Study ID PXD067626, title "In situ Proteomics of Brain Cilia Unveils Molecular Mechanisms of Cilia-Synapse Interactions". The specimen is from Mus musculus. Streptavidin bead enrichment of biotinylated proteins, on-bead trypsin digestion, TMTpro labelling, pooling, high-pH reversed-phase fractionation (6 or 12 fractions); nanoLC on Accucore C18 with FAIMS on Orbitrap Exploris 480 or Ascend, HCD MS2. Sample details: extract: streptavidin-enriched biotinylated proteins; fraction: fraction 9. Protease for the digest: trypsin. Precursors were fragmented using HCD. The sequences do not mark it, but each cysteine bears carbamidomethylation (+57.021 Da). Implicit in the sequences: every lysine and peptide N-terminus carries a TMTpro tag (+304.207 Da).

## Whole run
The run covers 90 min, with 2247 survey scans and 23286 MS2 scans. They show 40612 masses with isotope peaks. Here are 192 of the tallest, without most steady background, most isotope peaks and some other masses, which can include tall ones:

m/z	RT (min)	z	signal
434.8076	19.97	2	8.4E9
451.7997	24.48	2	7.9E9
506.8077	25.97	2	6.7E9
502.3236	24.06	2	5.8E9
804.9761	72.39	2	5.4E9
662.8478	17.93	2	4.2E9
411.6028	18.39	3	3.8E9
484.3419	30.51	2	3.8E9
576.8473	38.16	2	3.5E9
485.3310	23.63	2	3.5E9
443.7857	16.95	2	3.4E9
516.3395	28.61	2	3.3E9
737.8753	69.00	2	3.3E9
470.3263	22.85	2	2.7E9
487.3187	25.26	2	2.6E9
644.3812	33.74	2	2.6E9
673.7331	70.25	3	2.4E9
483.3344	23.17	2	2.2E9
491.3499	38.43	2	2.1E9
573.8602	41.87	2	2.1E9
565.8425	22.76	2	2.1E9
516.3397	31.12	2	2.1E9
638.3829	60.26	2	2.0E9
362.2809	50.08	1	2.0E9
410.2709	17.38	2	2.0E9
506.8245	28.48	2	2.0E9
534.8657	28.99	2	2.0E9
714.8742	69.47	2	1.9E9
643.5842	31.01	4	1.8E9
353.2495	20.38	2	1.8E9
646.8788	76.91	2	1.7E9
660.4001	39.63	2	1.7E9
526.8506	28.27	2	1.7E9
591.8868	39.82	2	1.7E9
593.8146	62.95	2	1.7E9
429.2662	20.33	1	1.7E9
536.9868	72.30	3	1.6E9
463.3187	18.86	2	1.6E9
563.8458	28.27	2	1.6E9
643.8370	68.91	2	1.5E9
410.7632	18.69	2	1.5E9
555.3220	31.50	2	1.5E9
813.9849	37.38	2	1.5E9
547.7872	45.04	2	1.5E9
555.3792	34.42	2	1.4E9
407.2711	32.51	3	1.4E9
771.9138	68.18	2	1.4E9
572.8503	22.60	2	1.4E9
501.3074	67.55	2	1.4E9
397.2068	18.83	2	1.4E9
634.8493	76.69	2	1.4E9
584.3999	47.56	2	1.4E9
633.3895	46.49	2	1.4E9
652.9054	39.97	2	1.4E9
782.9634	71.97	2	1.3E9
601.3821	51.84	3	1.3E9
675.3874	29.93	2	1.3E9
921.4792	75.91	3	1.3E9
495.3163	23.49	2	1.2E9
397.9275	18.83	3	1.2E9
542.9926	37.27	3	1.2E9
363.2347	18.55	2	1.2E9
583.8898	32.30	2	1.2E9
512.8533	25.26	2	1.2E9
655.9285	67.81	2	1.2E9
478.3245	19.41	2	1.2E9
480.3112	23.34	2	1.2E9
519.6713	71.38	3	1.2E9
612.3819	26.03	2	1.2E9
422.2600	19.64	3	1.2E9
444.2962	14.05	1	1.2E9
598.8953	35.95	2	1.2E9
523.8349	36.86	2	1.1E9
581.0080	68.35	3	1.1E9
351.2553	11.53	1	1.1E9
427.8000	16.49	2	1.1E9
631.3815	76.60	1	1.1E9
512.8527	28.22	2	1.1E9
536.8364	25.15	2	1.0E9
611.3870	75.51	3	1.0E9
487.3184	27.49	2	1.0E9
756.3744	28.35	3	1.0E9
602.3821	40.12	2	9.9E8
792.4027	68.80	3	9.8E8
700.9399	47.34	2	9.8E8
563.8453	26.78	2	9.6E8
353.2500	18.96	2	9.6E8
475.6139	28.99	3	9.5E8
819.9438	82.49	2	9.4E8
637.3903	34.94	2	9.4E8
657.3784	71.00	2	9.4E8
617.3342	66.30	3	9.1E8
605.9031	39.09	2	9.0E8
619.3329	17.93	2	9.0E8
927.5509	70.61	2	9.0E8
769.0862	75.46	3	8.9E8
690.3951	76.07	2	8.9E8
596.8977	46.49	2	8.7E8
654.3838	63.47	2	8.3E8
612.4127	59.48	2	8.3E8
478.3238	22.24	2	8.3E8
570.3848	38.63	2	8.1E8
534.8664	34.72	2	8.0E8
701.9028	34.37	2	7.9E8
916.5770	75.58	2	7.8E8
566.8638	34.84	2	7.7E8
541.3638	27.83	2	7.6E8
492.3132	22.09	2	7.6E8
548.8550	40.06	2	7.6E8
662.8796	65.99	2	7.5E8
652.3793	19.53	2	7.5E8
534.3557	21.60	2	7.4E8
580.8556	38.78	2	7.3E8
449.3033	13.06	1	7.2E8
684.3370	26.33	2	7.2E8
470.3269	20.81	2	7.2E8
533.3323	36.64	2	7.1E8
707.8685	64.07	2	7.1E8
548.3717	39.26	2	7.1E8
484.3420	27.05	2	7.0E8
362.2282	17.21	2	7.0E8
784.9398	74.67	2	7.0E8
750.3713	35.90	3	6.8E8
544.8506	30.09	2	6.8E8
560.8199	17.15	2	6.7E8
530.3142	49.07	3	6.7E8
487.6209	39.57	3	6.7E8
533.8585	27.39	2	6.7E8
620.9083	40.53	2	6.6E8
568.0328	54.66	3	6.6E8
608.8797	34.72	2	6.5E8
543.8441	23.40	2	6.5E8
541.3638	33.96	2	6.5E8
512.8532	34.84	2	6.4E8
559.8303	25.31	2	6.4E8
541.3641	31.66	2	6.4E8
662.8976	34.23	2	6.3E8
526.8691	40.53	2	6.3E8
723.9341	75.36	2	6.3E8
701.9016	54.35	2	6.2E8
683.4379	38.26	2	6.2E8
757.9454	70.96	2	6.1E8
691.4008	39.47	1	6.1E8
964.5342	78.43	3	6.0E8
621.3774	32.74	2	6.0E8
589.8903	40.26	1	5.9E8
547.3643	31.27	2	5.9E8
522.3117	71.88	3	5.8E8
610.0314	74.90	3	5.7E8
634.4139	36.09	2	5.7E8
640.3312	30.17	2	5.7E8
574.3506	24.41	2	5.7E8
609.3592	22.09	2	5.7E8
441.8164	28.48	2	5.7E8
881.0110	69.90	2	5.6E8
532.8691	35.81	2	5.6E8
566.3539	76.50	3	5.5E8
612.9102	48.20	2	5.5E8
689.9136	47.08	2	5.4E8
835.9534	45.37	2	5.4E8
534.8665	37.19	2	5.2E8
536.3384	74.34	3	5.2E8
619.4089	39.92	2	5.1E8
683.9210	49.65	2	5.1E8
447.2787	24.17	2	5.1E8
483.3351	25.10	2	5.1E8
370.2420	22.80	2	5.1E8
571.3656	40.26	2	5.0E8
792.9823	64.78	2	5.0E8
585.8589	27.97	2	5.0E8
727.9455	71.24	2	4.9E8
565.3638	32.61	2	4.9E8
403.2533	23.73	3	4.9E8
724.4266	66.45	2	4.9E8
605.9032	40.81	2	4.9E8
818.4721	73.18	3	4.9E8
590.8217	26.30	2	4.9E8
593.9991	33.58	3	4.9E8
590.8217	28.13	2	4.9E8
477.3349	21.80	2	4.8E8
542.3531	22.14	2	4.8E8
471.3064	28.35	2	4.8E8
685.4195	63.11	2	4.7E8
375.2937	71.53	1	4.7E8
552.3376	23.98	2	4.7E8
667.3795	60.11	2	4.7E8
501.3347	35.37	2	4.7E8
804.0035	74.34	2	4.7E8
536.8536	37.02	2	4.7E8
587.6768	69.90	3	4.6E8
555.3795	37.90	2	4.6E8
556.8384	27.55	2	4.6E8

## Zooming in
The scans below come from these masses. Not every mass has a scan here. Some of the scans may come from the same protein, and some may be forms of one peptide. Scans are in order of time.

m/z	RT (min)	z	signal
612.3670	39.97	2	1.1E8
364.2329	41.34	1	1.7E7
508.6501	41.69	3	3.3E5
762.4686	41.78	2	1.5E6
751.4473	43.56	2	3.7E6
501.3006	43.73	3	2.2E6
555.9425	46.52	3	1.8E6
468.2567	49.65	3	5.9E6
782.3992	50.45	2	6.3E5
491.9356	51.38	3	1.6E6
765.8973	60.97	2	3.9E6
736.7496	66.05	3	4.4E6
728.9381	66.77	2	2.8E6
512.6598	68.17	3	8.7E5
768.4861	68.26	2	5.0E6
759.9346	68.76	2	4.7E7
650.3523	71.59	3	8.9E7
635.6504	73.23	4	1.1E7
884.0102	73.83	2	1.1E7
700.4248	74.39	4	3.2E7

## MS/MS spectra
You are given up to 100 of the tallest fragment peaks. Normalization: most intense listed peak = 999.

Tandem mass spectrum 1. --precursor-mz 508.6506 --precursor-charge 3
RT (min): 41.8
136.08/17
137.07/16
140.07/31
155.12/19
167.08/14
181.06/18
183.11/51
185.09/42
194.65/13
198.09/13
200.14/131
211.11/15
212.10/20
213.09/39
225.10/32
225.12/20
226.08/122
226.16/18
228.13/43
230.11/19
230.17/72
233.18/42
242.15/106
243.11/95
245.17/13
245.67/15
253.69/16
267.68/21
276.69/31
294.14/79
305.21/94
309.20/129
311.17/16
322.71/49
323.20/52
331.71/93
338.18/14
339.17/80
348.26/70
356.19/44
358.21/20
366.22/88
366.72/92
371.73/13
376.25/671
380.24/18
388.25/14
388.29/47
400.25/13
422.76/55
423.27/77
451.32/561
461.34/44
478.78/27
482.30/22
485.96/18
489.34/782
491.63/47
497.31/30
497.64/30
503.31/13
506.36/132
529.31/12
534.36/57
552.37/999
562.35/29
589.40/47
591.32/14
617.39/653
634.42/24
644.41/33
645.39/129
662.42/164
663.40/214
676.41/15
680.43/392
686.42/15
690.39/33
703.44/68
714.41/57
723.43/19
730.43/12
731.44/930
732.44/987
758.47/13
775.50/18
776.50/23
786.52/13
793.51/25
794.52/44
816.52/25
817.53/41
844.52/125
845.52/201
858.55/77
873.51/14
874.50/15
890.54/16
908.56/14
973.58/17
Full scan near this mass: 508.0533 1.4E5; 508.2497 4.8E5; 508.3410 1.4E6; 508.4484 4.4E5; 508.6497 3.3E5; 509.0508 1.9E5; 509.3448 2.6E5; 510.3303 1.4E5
Proposed peptide: ALQNLQTK 0.99
Fragment ions:
NL-CO internal	200.14
QT-H2O internal	212.10
y1++	226.16
NL internal	228.13
QT internal	230.11
LQ internal	242.15
QN internal	243.11
y2-H2O++	267.68
y2++	276.69
cleaved tag	305.21
y3-H2O++	331.71
a1	348.26
LQN internal	356.19
b1	376.25
y4-H2O++	388.25
y1	451.32
a2	461.34
b2	489.34
y2-H2O	534.36
y2	552.37
a3	589.40
b3	617.39
y3-H2O	662.42
y3-NH3	663.40
y3	680.43
a4	703.44
b4-NH3	714.41
b4	731.44
y4-H2O	775.50
y4	793.51
a5	816.52
b5	844.52

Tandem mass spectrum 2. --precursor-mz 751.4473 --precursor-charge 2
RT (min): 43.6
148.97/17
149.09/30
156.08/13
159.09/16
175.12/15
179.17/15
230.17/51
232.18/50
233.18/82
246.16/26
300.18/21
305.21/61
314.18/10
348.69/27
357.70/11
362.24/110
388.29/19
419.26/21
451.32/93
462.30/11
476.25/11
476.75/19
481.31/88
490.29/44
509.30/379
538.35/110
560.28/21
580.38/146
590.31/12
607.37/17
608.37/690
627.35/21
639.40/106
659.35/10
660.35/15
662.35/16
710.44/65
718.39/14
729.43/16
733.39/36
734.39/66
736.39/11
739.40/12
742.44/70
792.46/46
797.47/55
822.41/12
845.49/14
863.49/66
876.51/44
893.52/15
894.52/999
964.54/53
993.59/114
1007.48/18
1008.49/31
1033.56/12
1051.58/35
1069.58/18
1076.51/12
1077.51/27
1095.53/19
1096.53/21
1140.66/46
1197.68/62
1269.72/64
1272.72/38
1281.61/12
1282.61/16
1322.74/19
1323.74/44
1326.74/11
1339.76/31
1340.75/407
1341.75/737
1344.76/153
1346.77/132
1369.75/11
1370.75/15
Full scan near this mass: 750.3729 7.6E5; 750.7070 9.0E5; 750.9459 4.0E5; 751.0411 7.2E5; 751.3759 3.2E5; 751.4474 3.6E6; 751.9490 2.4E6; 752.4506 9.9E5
Proposed peptide: GFVPSATSK 0.99
Fragment ions:
cleaved tag	305.21
b1	362.24
y1	451.32
a2	481.31
b2	509.30
y2	538.35
a3	580.38
b3	608.37
y3	639.40
y4	710.44
p-H2O++	742.44
b5	792.46
y5	797.47
b6-H2O	845.49
b6	863.49
y6-H2O	876.51
y6	894.52
b7	964.54
y7	993.59
b8-H2O	1033.56
b8	1051.58
y8	1140.66

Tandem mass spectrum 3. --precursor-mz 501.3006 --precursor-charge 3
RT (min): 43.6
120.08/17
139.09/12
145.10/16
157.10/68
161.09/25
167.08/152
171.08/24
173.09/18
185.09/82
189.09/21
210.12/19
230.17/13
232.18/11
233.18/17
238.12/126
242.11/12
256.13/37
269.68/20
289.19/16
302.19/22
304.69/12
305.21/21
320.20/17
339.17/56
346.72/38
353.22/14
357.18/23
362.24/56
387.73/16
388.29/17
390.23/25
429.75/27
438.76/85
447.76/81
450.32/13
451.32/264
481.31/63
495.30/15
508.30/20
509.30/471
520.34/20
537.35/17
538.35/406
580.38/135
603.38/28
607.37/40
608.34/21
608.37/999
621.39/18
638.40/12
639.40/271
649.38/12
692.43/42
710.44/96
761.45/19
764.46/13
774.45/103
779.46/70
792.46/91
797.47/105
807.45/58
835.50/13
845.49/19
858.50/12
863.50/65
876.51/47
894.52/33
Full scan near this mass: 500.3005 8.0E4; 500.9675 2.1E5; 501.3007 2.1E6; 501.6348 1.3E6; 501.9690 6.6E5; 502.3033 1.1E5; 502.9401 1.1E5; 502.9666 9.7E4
Same neutral mass as scan 2, in a different charge state and at about the same time. Shared peaks include that scan's b5, b6, y1, y2, y3, y4, y5 and y6.
Proposed peptide: GFVPSATSK 0.99
Fragment ions:
immonium F	120.08
AT-CO internal	145.10
PS-CO internal	157.10
TS-CO internal	161.09
PS-H2O internal	167.08
TS-H2O internal	171.08
AT internal	173.09
PS internal	185.09
TS internal	189.09
PSA-H2O internal	238.12
PSA internal	256.13
y2++	269.68
cleaved tag	305.21
y3++	320.20
y4-H2O++	346.72
PSAT internal	357.18
b1	362.24
y5-H2O++	390.23
y6-H2O++	438.76
y6++	447.76
y1	451.32
a2	481.31
p-H2O+++	495.30
b2	509.30
y2-H2O	520.34
y2	538.35
a3	580.38
b3	608.37
y3-H2O	621.39
y3	639.40
y4-H2O	692.43
y4	710.44
a5	764.46
b5-H2O	774.45
y5-H2O	779.46
b5	792.46
y5	797.47
a6	835.50
b6-H2O	845.49
b6	863.50
y6-H2O	876.51
y6	894.52

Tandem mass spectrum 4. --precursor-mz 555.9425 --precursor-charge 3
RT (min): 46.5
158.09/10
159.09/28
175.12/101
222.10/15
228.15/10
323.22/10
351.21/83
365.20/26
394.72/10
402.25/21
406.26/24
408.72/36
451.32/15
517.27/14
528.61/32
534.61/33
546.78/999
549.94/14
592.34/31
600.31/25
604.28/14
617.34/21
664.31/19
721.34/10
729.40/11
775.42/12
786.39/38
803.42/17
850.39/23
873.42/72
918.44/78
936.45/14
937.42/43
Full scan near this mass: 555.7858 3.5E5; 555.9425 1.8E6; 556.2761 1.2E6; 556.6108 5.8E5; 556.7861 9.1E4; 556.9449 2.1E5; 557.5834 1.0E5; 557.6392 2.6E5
Proposed peptide: TWHSWM[Oxidation]DNIR 0.99
Fragment ions:
y1-NH3	158.09
immonium W	159.09
y1	175.12
b3++	365.20
y3	402.25
b1	406.26
b4++	408.72
y4	517.27
p-CH4SO+++	534.61
p-H2O+++	549.94
b2	592.34
y5-CH4SO	600.31
y5	664.31
b3	729.40
y6-CH4SO	786.39
y6	850.39
y7-CH4SO	873.42
y7	937.42

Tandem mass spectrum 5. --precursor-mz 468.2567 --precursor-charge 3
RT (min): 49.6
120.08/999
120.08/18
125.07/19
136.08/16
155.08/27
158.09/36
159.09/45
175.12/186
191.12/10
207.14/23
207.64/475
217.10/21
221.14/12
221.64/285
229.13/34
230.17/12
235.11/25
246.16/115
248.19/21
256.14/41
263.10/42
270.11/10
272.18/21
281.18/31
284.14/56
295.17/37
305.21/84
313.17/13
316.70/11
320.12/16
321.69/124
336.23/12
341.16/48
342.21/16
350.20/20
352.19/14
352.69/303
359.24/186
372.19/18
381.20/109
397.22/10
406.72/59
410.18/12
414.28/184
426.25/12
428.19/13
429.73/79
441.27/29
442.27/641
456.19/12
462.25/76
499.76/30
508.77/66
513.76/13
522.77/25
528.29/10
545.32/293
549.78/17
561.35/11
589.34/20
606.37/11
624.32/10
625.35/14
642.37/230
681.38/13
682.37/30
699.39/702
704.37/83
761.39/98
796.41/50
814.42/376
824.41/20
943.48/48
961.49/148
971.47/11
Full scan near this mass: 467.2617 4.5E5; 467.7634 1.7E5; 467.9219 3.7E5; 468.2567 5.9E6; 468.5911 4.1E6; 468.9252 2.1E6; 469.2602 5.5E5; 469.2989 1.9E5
Proposed peptide: HFDGPWIAR 0.99
Fragment ions:
immonium F	120.08
GP internal	155.08
y1-NH3	158.09
immonium W	159.09
y1	175.12
b1++	221.64
y2-NH3	229.13
FD-CO internal	235.11
y2	246.16
PW-CO internal	256.14
FD internal	263.10
DGP internal	270.11
PW internal	284.14
b2++	295.17
cleaved tag	305.21
FDG internal	320.12
y5++	321.69
GPW internal	341.16
y3-NH3	342.21
y6++	350.20
b3++	352.69
y3	359.24
b4-H2O++	372.19
b4++	381.20
PWI internal	397.22
a1	414.28
b5++	429.73
b1	442.27
DGPW internal	456.19
p-H2O+++	462.25
b6-H2O++	513.76
b6++	522.77
y4-NH3	528.29
y4	545.32
a2	561.35
b2	589.34
y5-NH3	625.35
y5	642.37
y6-NH3	682.37
y6	699.39
b3	704.37
b4	761.39
y7-H2O	796.41
y7	814.42
y8-H2O	943.48
y8	961.49

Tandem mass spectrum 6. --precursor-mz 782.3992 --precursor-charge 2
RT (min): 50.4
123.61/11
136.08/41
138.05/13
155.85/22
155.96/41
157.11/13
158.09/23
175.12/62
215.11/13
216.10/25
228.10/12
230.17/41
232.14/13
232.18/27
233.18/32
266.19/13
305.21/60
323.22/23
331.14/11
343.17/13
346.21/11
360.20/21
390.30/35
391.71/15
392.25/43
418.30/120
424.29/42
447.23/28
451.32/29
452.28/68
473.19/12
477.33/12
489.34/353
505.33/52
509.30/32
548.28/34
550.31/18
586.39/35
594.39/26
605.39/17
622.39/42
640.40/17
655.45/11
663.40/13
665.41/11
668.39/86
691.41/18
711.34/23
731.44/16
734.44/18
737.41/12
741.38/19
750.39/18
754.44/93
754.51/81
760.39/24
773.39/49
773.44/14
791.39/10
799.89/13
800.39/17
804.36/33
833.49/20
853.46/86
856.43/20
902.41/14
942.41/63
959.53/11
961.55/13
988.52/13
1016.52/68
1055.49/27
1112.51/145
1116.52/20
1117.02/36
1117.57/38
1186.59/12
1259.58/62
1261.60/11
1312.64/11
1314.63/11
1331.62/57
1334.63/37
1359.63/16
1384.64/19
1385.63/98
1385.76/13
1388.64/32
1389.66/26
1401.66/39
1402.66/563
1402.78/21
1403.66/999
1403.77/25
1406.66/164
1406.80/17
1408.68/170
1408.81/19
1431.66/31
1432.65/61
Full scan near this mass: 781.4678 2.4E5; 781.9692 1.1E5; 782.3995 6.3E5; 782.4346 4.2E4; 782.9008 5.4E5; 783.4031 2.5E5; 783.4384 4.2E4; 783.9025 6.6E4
Proposed peptide: FGLCAYTSQGR 0.99
Fragment ions:
immonium Y	136.08
y1-H2O	157.11
y1-NH3	158.09
y1	175.12
y2-NH3	215.11
y2	232.14
cleaved tag	305.21
y3-NH3	343.17
y3	360.20
a1	424.29
y4	447.23
b1	452.28
b2	509.30
y5	548.28
a3	594.39
b3	622.39
y6	711.34
p-H2O++	773.39
b5	853.46
y8	942.41
a6	988.52
b6	1016.52
y9	1055.49
y10	1112.51
b7	1117.57
b8-H2O	1186.59

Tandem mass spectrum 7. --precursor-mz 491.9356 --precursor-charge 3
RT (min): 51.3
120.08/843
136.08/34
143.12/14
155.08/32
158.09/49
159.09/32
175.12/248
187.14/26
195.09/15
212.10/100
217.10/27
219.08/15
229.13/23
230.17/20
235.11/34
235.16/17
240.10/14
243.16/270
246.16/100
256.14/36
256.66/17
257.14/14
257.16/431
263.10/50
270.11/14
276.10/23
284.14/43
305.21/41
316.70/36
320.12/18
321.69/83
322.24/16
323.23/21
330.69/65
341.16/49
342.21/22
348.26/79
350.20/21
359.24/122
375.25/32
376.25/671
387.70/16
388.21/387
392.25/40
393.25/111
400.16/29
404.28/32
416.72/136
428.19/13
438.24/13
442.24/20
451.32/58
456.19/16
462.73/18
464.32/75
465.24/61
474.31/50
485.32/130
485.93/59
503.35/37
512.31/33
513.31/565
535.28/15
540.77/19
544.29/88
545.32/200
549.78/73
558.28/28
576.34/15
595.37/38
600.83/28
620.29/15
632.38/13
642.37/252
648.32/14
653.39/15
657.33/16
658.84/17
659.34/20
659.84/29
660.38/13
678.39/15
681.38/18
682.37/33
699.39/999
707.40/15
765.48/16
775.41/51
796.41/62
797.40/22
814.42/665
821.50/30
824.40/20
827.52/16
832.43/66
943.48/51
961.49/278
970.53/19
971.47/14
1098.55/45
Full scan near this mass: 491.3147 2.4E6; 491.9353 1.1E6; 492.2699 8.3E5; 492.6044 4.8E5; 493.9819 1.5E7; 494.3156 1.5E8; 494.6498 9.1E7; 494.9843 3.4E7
Compared with scan 5, this peptide measures about 71.04 Da heavier. Shared peaks include scan 5's y3, y4, y5, y5++, y6, y6++, y7 and y8. Shifted by that mass, divided by the ion's charge: scan 5's b1 to 513.31 (b2 here), b1++ to 257.16 (b2++ here), b2 to 660.38 (b3 here), b2++ to 330.69 (b3++ here), b3 to 775.41 (b4 here).
Proposed peptide: AHFDGPWIAR 0.99
Fragment ions:
immonium F	120.08
GP internal	155.08
y1-NH3	158.09
immonium W	159.09
y1	175.12
y2-NH3	229.13
FD-CO internal	235.11
y2	246.16
PW-CO internal	256.14
b2++	257.16
FD internal	263.10
DGP internal	270.11
PW internal	284.14
cleaved tag	305.21
FDG internal	320.12
y5++	321.69
b3++	330.69
GPW internal	341.16
y3-NH3	342.21
a1	348.26
y6++	350.20
y3	359.24
b1	376.25
b4++	388.21
HFD internal	400.16
b5++	416.72
DGPW internal	456.19
b6++	465.24
a2	485.32
p-H2O+++	485.93
b2	513.31
y9-H2O++	540.77
y4	545.32
y9++	549.78
b7++	558.28
a3	632.38
y5	642.37
b3	660.38
y6-NH3	682.37
y6	699.39
b4	775.41
y7-H2O	796.41
y7-NH3	797.40
y7	814.42
b5	832.43
y8-H2O	943.48
y8	961.49
y9	1098.55

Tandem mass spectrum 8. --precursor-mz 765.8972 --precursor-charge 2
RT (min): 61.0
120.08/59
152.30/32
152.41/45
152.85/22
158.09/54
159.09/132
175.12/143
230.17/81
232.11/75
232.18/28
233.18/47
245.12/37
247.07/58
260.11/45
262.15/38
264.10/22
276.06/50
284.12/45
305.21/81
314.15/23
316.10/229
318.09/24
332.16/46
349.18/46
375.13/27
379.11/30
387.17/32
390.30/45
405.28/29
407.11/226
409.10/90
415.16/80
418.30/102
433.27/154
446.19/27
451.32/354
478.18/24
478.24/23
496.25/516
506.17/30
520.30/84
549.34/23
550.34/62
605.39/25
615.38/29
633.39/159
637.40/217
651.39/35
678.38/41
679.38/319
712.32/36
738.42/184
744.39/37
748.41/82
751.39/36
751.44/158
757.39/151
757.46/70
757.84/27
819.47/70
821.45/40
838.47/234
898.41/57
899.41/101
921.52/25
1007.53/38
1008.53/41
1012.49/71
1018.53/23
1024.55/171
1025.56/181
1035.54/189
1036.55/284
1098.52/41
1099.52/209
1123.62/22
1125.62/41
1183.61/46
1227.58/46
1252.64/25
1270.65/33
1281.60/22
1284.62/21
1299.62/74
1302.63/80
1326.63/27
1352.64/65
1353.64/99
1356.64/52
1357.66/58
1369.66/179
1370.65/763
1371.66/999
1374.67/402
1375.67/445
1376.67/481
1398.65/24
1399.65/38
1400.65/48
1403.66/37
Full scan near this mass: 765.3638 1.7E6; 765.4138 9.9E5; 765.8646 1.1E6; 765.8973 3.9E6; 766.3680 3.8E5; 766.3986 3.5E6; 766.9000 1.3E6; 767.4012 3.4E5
Proposed peptide: QSIWTDFSSR 0.99
Fragment ions:
immonium F	120.08
y1-NH3	158.09
immonium W	159.09
y1	175.12
y2-NH3	245.12
y2	262.15
cleaved tag	305.21
y3-NH3	332.16
y3	349.18
a1	405.28
b1	433.27
y4-H2O	478.24
y4	496.25
b2	520.30
a3	605.39
b3-H2O	615.38
b3	633.39
y6	712.32
b4	819.47
y7	898.41
b6	1035.54
y9	1098.52

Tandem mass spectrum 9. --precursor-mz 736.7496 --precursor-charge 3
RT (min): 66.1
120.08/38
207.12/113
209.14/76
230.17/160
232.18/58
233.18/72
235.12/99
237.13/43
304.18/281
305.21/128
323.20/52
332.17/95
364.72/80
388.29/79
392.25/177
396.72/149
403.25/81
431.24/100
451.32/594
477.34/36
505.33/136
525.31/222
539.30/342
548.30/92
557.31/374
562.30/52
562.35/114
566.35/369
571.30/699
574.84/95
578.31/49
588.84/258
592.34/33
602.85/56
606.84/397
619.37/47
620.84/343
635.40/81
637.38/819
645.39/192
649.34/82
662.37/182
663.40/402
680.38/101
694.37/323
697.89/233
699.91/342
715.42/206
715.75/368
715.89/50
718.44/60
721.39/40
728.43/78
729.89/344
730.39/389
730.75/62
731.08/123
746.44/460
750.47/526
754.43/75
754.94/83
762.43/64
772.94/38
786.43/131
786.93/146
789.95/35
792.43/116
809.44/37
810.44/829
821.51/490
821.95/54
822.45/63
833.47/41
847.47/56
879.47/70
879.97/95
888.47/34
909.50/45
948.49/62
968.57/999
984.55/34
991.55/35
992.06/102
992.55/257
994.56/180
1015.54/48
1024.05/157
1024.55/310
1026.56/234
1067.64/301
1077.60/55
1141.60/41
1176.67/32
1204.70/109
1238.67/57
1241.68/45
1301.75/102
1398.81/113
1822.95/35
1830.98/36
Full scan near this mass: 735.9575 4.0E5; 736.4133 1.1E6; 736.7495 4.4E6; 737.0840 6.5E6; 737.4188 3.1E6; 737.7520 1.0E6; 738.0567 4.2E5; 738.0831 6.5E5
Proposed peptide: SLGTM[Oxidation]PPHVFAIADK 0.99
Fragment ions:
immonium F	120.08
PH-CO internal	207.12
HV-CO internal	209.14
PH internal	235.12
HV internal	237.13
cleaved tag	305.21
PPH internal	332.17
b1	392.25
PPHV internal	431.24
y1	451.32
a2	477.34
b2	505.33
b8-H2O++	562.30
b3	562.35
y2	566.35
b8++	571.30
PPHVF internal	578.31
y8++	602.85
y3-H2O	619.37
b9++	620.84
a4	635.40
y3	637.38
b4-H2O	645.39
PPHVFA internal	649.34
b4	663.40
b10++	694.37
y10++	699.91
p-CH4SO+++	715.42
p-CH4SO+++ isotope	715.75
b11++	729.89
b11++ isotope	730.39
p-H2O+++	730.75
p-NH3+++	731.08
b5-CH4SO	746.44
y4	750.47
b12++	786.43
b12++ isotope	786.93
b5-H2O	792.43
b5	810.44
y5	821.51
b13++	821.95
b13++ isotope	822.45
b14++	879.47
b14++ isotope	879.97
y6	968.57
y7	1067.64
b8-CH4SO	1077.60
b8	1141.60
b9-CH4SO	1176.67
y8	1204.70
y9	1301.75
y10	1398.81

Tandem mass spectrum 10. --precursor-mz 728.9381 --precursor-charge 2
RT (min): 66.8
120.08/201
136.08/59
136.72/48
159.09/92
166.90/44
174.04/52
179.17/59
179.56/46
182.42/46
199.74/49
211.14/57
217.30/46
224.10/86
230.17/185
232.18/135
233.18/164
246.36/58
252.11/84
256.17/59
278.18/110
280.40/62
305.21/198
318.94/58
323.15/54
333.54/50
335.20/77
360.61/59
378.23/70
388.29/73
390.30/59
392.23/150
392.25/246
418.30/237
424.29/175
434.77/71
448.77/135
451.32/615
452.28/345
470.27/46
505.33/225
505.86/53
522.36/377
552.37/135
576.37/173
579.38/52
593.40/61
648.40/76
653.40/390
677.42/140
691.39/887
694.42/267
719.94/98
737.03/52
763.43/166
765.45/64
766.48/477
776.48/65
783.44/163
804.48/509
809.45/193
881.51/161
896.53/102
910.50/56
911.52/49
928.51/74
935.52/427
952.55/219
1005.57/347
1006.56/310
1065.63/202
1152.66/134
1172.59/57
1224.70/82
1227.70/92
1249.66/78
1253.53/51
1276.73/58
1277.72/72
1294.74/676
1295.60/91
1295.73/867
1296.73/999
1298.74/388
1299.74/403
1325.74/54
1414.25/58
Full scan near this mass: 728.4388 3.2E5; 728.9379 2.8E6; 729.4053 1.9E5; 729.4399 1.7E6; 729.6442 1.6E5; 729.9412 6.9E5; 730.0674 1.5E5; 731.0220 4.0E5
Proposed peptide: SIADLMAK 0.55; SIDALMAK 0.20
The peaks leave doubt about the order of one residue pair.
Fragment ions for the leading candidate:
cleaved tag	305.21
b1	392.25
y1	451.32
b2	505.33
y2	522.36
b3	576.37
y3	653.40
b4	691.39
p-H2O++	719.94
y4	766.48
a5	776.48
b5	804.48
y5	881.51
b6	935.52
y6	952.55
b7	1006.56
y7	1065.63

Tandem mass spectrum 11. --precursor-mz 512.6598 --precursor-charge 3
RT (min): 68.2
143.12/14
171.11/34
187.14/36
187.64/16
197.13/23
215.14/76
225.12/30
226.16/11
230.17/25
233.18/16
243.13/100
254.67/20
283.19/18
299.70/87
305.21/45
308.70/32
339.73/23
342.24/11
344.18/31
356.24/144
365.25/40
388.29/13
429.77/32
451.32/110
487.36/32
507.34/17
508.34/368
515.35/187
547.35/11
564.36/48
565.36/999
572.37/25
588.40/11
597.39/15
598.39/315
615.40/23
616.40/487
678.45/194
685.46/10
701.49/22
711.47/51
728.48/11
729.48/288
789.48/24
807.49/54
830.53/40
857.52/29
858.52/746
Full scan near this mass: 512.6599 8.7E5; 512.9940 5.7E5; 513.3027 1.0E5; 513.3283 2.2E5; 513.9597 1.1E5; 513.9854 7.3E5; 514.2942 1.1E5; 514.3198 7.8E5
Proposed peptide: PITLELGGK 0.99
Fragment ions:
LG-CO internal	143.12
LG internal	171.11
IT-CO internal	187.14
IT-H2O internal	197.13
IT internal	215.14
LE-H2O internal	225.12
y1++	226.16
LE internal	243.13
y2++	254.67
y3++	283.19
cleaved tag	305.21
y4++	339.73
TLE internal	344.18
y1	451.32
a2	487.36
y2	508.34
b2	515.35
y3-H2O	547.35
y3	565.36
a3	588.40
b3-H2O	598.39
b3	616.40
y4	678.45
a4	701.49
b4-H2O	711.47
b4	729.48
y5-H2O	789.48
y5	807.49
a5	830.53
b5	858.52

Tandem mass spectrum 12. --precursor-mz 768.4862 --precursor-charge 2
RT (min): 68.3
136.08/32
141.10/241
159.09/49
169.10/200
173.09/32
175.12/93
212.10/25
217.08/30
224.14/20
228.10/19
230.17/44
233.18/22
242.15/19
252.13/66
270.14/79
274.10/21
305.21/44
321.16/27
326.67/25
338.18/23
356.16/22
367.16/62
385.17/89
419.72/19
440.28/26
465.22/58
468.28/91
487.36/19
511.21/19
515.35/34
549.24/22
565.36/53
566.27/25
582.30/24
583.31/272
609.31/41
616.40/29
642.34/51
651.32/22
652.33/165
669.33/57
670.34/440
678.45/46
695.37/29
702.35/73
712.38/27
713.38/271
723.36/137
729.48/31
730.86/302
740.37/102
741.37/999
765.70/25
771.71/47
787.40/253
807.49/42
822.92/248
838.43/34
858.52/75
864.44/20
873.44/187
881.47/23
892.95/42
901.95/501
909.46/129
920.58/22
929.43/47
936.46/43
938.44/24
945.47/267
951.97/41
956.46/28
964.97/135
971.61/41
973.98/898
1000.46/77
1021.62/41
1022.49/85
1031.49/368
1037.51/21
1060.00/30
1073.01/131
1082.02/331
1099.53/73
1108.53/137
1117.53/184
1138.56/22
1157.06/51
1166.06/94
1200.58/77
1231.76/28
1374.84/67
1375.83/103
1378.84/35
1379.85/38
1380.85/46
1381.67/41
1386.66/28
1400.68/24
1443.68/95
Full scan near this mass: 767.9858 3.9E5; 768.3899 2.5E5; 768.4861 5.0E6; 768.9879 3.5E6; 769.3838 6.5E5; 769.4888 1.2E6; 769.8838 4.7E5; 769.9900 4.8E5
Same neutral mass as scan 11, in a different charge state and at about the same time. The peaks in common include scan 11's b2, b3, b4, b5, y3, y4 and y5.
Proposed peptide: PITLELGGK 0.65
Fragment ions:
cleaved tag	305.21
a2	487.36
b2	515.35
y3	565.36
b3	616.40
y4	678.45
b4	729.48
y5	807.49
b5	858.52
y6	920.58
b6	971.61
y7	1021.62

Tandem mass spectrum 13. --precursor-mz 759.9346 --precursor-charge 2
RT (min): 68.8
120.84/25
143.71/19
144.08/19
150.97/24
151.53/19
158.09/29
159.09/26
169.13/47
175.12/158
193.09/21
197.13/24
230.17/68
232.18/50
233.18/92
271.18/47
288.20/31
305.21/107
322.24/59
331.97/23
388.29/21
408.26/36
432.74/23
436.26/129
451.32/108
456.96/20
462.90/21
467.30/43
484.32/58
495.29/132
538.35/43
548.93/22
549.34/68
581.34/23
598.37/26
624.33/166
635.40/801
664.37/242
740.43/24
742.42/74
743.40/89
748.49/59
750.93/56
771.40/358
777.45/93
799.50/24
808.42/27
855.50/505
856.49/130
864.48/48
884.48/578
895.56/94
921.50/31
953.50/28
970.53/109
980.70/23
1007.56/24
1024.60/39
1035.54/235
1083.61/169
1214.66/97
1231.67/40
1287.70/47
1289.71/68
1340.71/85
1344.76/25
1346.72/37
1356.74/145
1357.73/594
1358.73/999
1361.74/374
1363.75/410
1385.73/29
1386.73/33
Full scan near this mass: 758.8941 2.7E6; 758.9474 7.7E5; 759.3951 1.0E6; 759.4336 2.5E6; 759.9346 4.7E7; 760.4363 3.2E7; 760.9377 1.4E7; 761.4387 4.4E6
Proposed peptide: MIDLSGNPVLR 0.99
Fragment ions:
y1-NH3	158.09
y1	175.12
y2-NH3	271.18
y2	288.20
cleaved tag	305.21
a1	408.26
b1	436.26
y4-NH3	467.30
y4	484.32
b2	549.34
y5-NH3	581.34
y5	598.37
b3	664.37
y7	742.42
p-H2O++	750.93
b4	777.45
y8	855.50
b5	864.48
b6	921.50
y9-NH3	953.50
y9	970.53
a7	1007.56
b7	1035.54
y10	1083.61
b9	1231.67
b10	1344.76

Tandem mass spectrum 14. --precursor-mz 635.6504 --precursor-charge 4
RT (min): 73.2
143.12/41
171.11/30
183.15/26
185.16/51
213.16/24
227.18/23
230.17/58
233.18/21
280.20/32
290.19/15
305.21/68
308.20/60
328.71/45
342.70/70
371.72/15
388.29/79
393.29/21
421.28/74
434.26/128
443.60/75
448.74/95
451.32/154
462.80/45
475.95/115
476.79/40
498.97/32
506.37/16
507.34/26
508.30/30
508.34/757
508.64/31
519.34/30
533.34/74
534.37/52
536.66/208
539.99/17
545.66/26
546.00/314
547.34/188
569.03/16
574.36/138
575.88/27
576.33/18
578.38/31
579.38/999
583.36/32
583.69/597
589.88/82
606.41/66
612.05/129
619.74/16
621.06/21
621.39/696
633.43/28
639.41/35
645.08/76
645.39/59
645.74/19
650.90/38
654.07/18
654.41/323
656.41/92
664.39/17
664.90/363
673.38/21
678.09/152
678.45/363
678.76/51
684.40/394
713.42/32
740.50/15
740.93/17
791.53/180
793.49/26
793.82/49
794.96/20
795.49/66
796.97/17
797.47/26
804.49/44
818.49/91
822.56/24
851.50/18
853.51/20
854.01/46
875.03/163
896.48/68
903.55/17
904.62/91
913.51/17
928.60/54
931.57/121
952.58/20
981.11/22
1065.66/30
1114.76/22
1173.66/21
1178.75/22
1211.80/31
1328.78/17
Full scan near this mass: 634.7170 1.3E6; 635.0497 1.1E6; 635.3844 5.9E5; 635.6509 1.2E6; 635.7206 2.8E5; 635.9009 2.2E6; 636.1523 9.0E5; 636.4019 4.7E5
Proposed peptide: ELHPDKPPILLVAGK 0.99
Fragment ions:
VA-CO internal	143.12
VA internal	171.11
LV-CO internal	185.16
LV internal	213.16
IL internal	227.18
y3++	290.19
cleaved tag	305.21
PPI internal	308.20
b3++	342.70
PPIL internal	421.28
b1	434.26
b6+++	443.60
b5++	448.74
y1	451.32
b7+++	475.95
b8+++	508.30
y2	508.34
b8+++ isotope	508.64
a2	519.34
PPILL internal	534.37
b9+++	546.00
b2	547.34
y3	579.38
b10+++	583.69
y9++	606.41
b11+++	621.39
PPILLV internal	633.43
PDK internal	645.39
b12+++	654.41
a3	656.41
b6++	664.90
b13+++	678.09
y4	678.45
b3	684.40
b7++	713.42
KPPI internal	740.50
y5	791.53
b9++	818.49
y10++	822.56
b10++	875.03
b5	896.48
y6	904.62
y12++	928.60
b11++	931.57
PDKPPI internal	952.58
b12++	981.11
y8	1114.76
y9	1211.80
b6	1328.78

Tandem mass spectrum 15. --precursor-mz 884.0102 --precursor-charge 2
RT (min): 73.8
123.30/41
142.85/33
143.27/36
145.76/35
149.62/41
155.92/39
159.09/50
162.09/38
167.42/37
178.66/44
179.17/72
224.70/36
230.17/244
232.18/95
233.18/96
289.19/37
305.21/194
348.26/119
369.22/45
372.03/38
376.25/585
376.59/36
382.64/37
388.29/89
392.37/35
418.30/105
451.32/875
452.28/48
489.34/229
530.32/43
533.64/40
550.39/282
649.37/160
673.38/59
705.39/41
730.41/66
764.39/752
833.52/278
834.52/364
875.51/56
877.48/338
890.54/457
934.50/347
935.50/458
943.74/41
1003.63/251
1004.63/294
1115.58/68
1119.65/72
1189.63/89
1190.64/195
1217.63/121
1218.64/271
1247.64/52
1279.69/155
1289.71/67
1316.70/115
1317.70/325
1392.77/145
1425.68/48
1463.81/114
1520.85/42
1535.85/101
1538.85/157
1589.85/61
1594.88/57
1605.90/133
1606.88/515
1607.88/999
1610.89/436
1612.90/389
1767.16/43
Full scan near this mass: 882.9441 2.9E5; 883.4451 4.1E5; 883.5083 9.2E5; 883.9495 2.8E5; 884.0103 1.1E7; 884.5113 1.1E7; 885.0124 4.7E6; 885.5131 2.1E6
Proposed peptide: ALCDLGPWVK 0.99
Fragment ions:
immonium W	159.09
cleaved tag	305.21
a1	348.26
b1	376.25
y1	451.32
b2	489.34
y2	550.39
b3	649.37
b4	764.39
y4	833.52
b5	877.48
y5	890.54
b6	934.50
y6	1003.63
y6 isotope	1004.63
a8	1189.63
b8	1217.63
b9	1316.70

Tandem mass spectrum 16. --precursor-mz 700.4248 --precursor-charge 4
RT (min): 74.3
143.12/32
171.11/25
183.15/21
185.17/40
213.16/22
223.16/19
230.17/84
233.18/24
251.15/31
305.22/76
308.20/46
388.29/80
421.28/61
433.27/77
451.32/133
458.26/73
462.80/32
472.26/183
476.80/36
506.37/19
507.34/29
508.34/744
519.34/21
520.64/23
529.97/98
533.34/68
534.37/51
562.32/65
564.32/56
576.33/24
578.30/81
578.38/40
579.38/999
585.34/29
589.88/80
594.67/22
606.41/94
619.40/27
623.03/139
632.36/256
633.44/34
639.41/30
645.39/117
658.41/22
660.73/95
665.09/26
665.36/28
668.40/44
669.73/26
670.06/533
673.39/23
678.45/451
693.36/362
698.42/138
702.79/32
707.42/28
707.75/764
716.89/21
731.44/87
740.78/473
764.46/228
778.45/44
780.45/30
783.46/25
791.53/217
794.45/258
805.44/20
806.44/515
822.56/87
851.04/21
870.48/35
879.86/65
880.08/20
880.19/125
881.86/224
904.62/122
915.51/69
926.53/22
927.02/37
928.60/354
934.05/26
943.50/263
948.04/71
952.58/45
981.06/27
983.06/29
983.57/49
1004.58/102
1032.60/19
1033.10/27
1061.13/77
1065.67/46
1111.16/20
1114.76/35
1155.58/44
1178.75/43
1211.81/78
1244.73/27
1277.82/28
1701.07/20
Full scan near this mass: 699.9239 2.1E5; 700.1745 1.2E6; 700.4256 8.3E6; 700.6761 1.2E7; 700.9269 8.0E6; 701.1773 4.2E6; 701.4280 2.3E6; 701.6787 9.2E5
Against scan 14, the neutral mass is about 259.10 Da heavier. Shared peaks include that scan's y4, y5, y6, y8, y9, y9++, y10++ and y12++. Moved by the same mass, divided by the ion's charge: that scan's b1 to 693.36 (b3 here), b2 to 806.44 (b4 here), b3 to 943.50 (b5 here), b3++ to 472.26 (b5++ here), b5 to 1155.58 (b7 here).
Proposed peptide: QMELHPDKPPILLVAGK 0.99
Fragment ions:
VA-CO internal	143.12
VA internal	171.11
LV-CO internal	185.17
LV internal	213.16
LH-CO internal	223.16
LH internal	251.15
cleaved tag	305.22
PPI internal	308.20
PPIL internal	421.28
b1	433.27
y1	451.32
b5++	472.26
y2	508.34
b8+++	529.97
PPILL internal	534.37
b9+++	562.32
b2	564.32
b7++	578.30
y3	579.38
b10+++	594.67
y9++	606.41
y12+++	619.40
b11+++	632.36
PPILLV internal	633.44
PDK internal	645.39
y13+++	665.09
a3	665.36
b12+++	670.06
y4	678.45
b3	693.36
y14+++	702.79
b13+++	707.75
b14+++	740.78
b15+++	764.46
a4	778.45
b16+++	783.46
y5	791.53
b8++	794.45
b4	806.44
y10++	822.56
y11++	880.08
y6	904.62
a5	915.51
y12++	928.60
b5	943.50
b11++	948.04
PDKPPI internal	952.58
b12++	1004.58
b13++	1061.13
y8	1114.76
b7	1155.58
y9	1211.81

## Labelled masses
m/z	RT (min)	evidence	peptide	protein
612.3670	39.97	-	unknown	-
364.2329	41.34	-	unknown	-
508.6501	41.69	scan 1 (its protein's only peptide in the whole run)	ALQNLQTK	Vcl (rests on one peptide)
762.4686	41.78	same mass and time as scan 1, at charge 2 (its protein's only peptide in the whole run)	ALQNLQTK	Vcl (rests on one peptide)
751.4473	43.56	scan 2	GFVPSATSK	Vars1
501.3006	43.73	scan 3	GFVPSATSK	Vars1
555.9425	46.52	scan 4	TWHSWM[Oxidation]DNIR	Vars1
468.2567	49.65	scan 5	HFDGPWIAR	Myo6
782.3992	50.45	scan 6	FGLCAYTSQGR	Vars1
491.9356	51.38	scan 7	AHFDGPWIAR	Myo6
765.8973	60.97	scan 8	QSIWTDFSSR	Slc27a4
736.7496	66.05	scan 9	SLGTM[Oxidation]PPHVFAIADK	Myo6
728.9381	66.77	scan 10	SIADLMAK (uncertain)	-
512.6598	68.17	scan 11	PITLELGGK	Aldh9a1 (or a close relative)
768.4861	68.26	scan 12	PITLELGGK (uncertain)	Aldh9a1 (or a close relative), if the peptide is right
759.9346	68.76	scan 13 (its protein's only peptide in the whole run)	MIDLSGNPVLR	Cdipt (rests on one peptide)
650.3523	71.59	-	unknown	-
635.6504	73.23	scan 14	ELHPDKPPILLVAGK	Myo6
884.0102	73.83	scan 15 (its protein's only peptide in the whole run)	ALCDLGPWVK	Vkorc1l1 (rests on one peptide)
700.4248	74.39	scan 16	QMELHPDKPPILLVAGK	Myo6

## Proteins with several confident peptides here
- Scans 2, 3, 4 and 6: 3 peptides of Valine--tRNA ligase (Vars1, Q9Z1Q9). These scans cover residues 707-716, 923-933 and 966-974 of its 1263 residues.
- Scans 5, 7, 9, 14 and 16: 5 peptides of Unconventional myosin-VI (Myo6, Q64331). These scans cover residues 119-133 and 1172-1198 of its 1262 residues.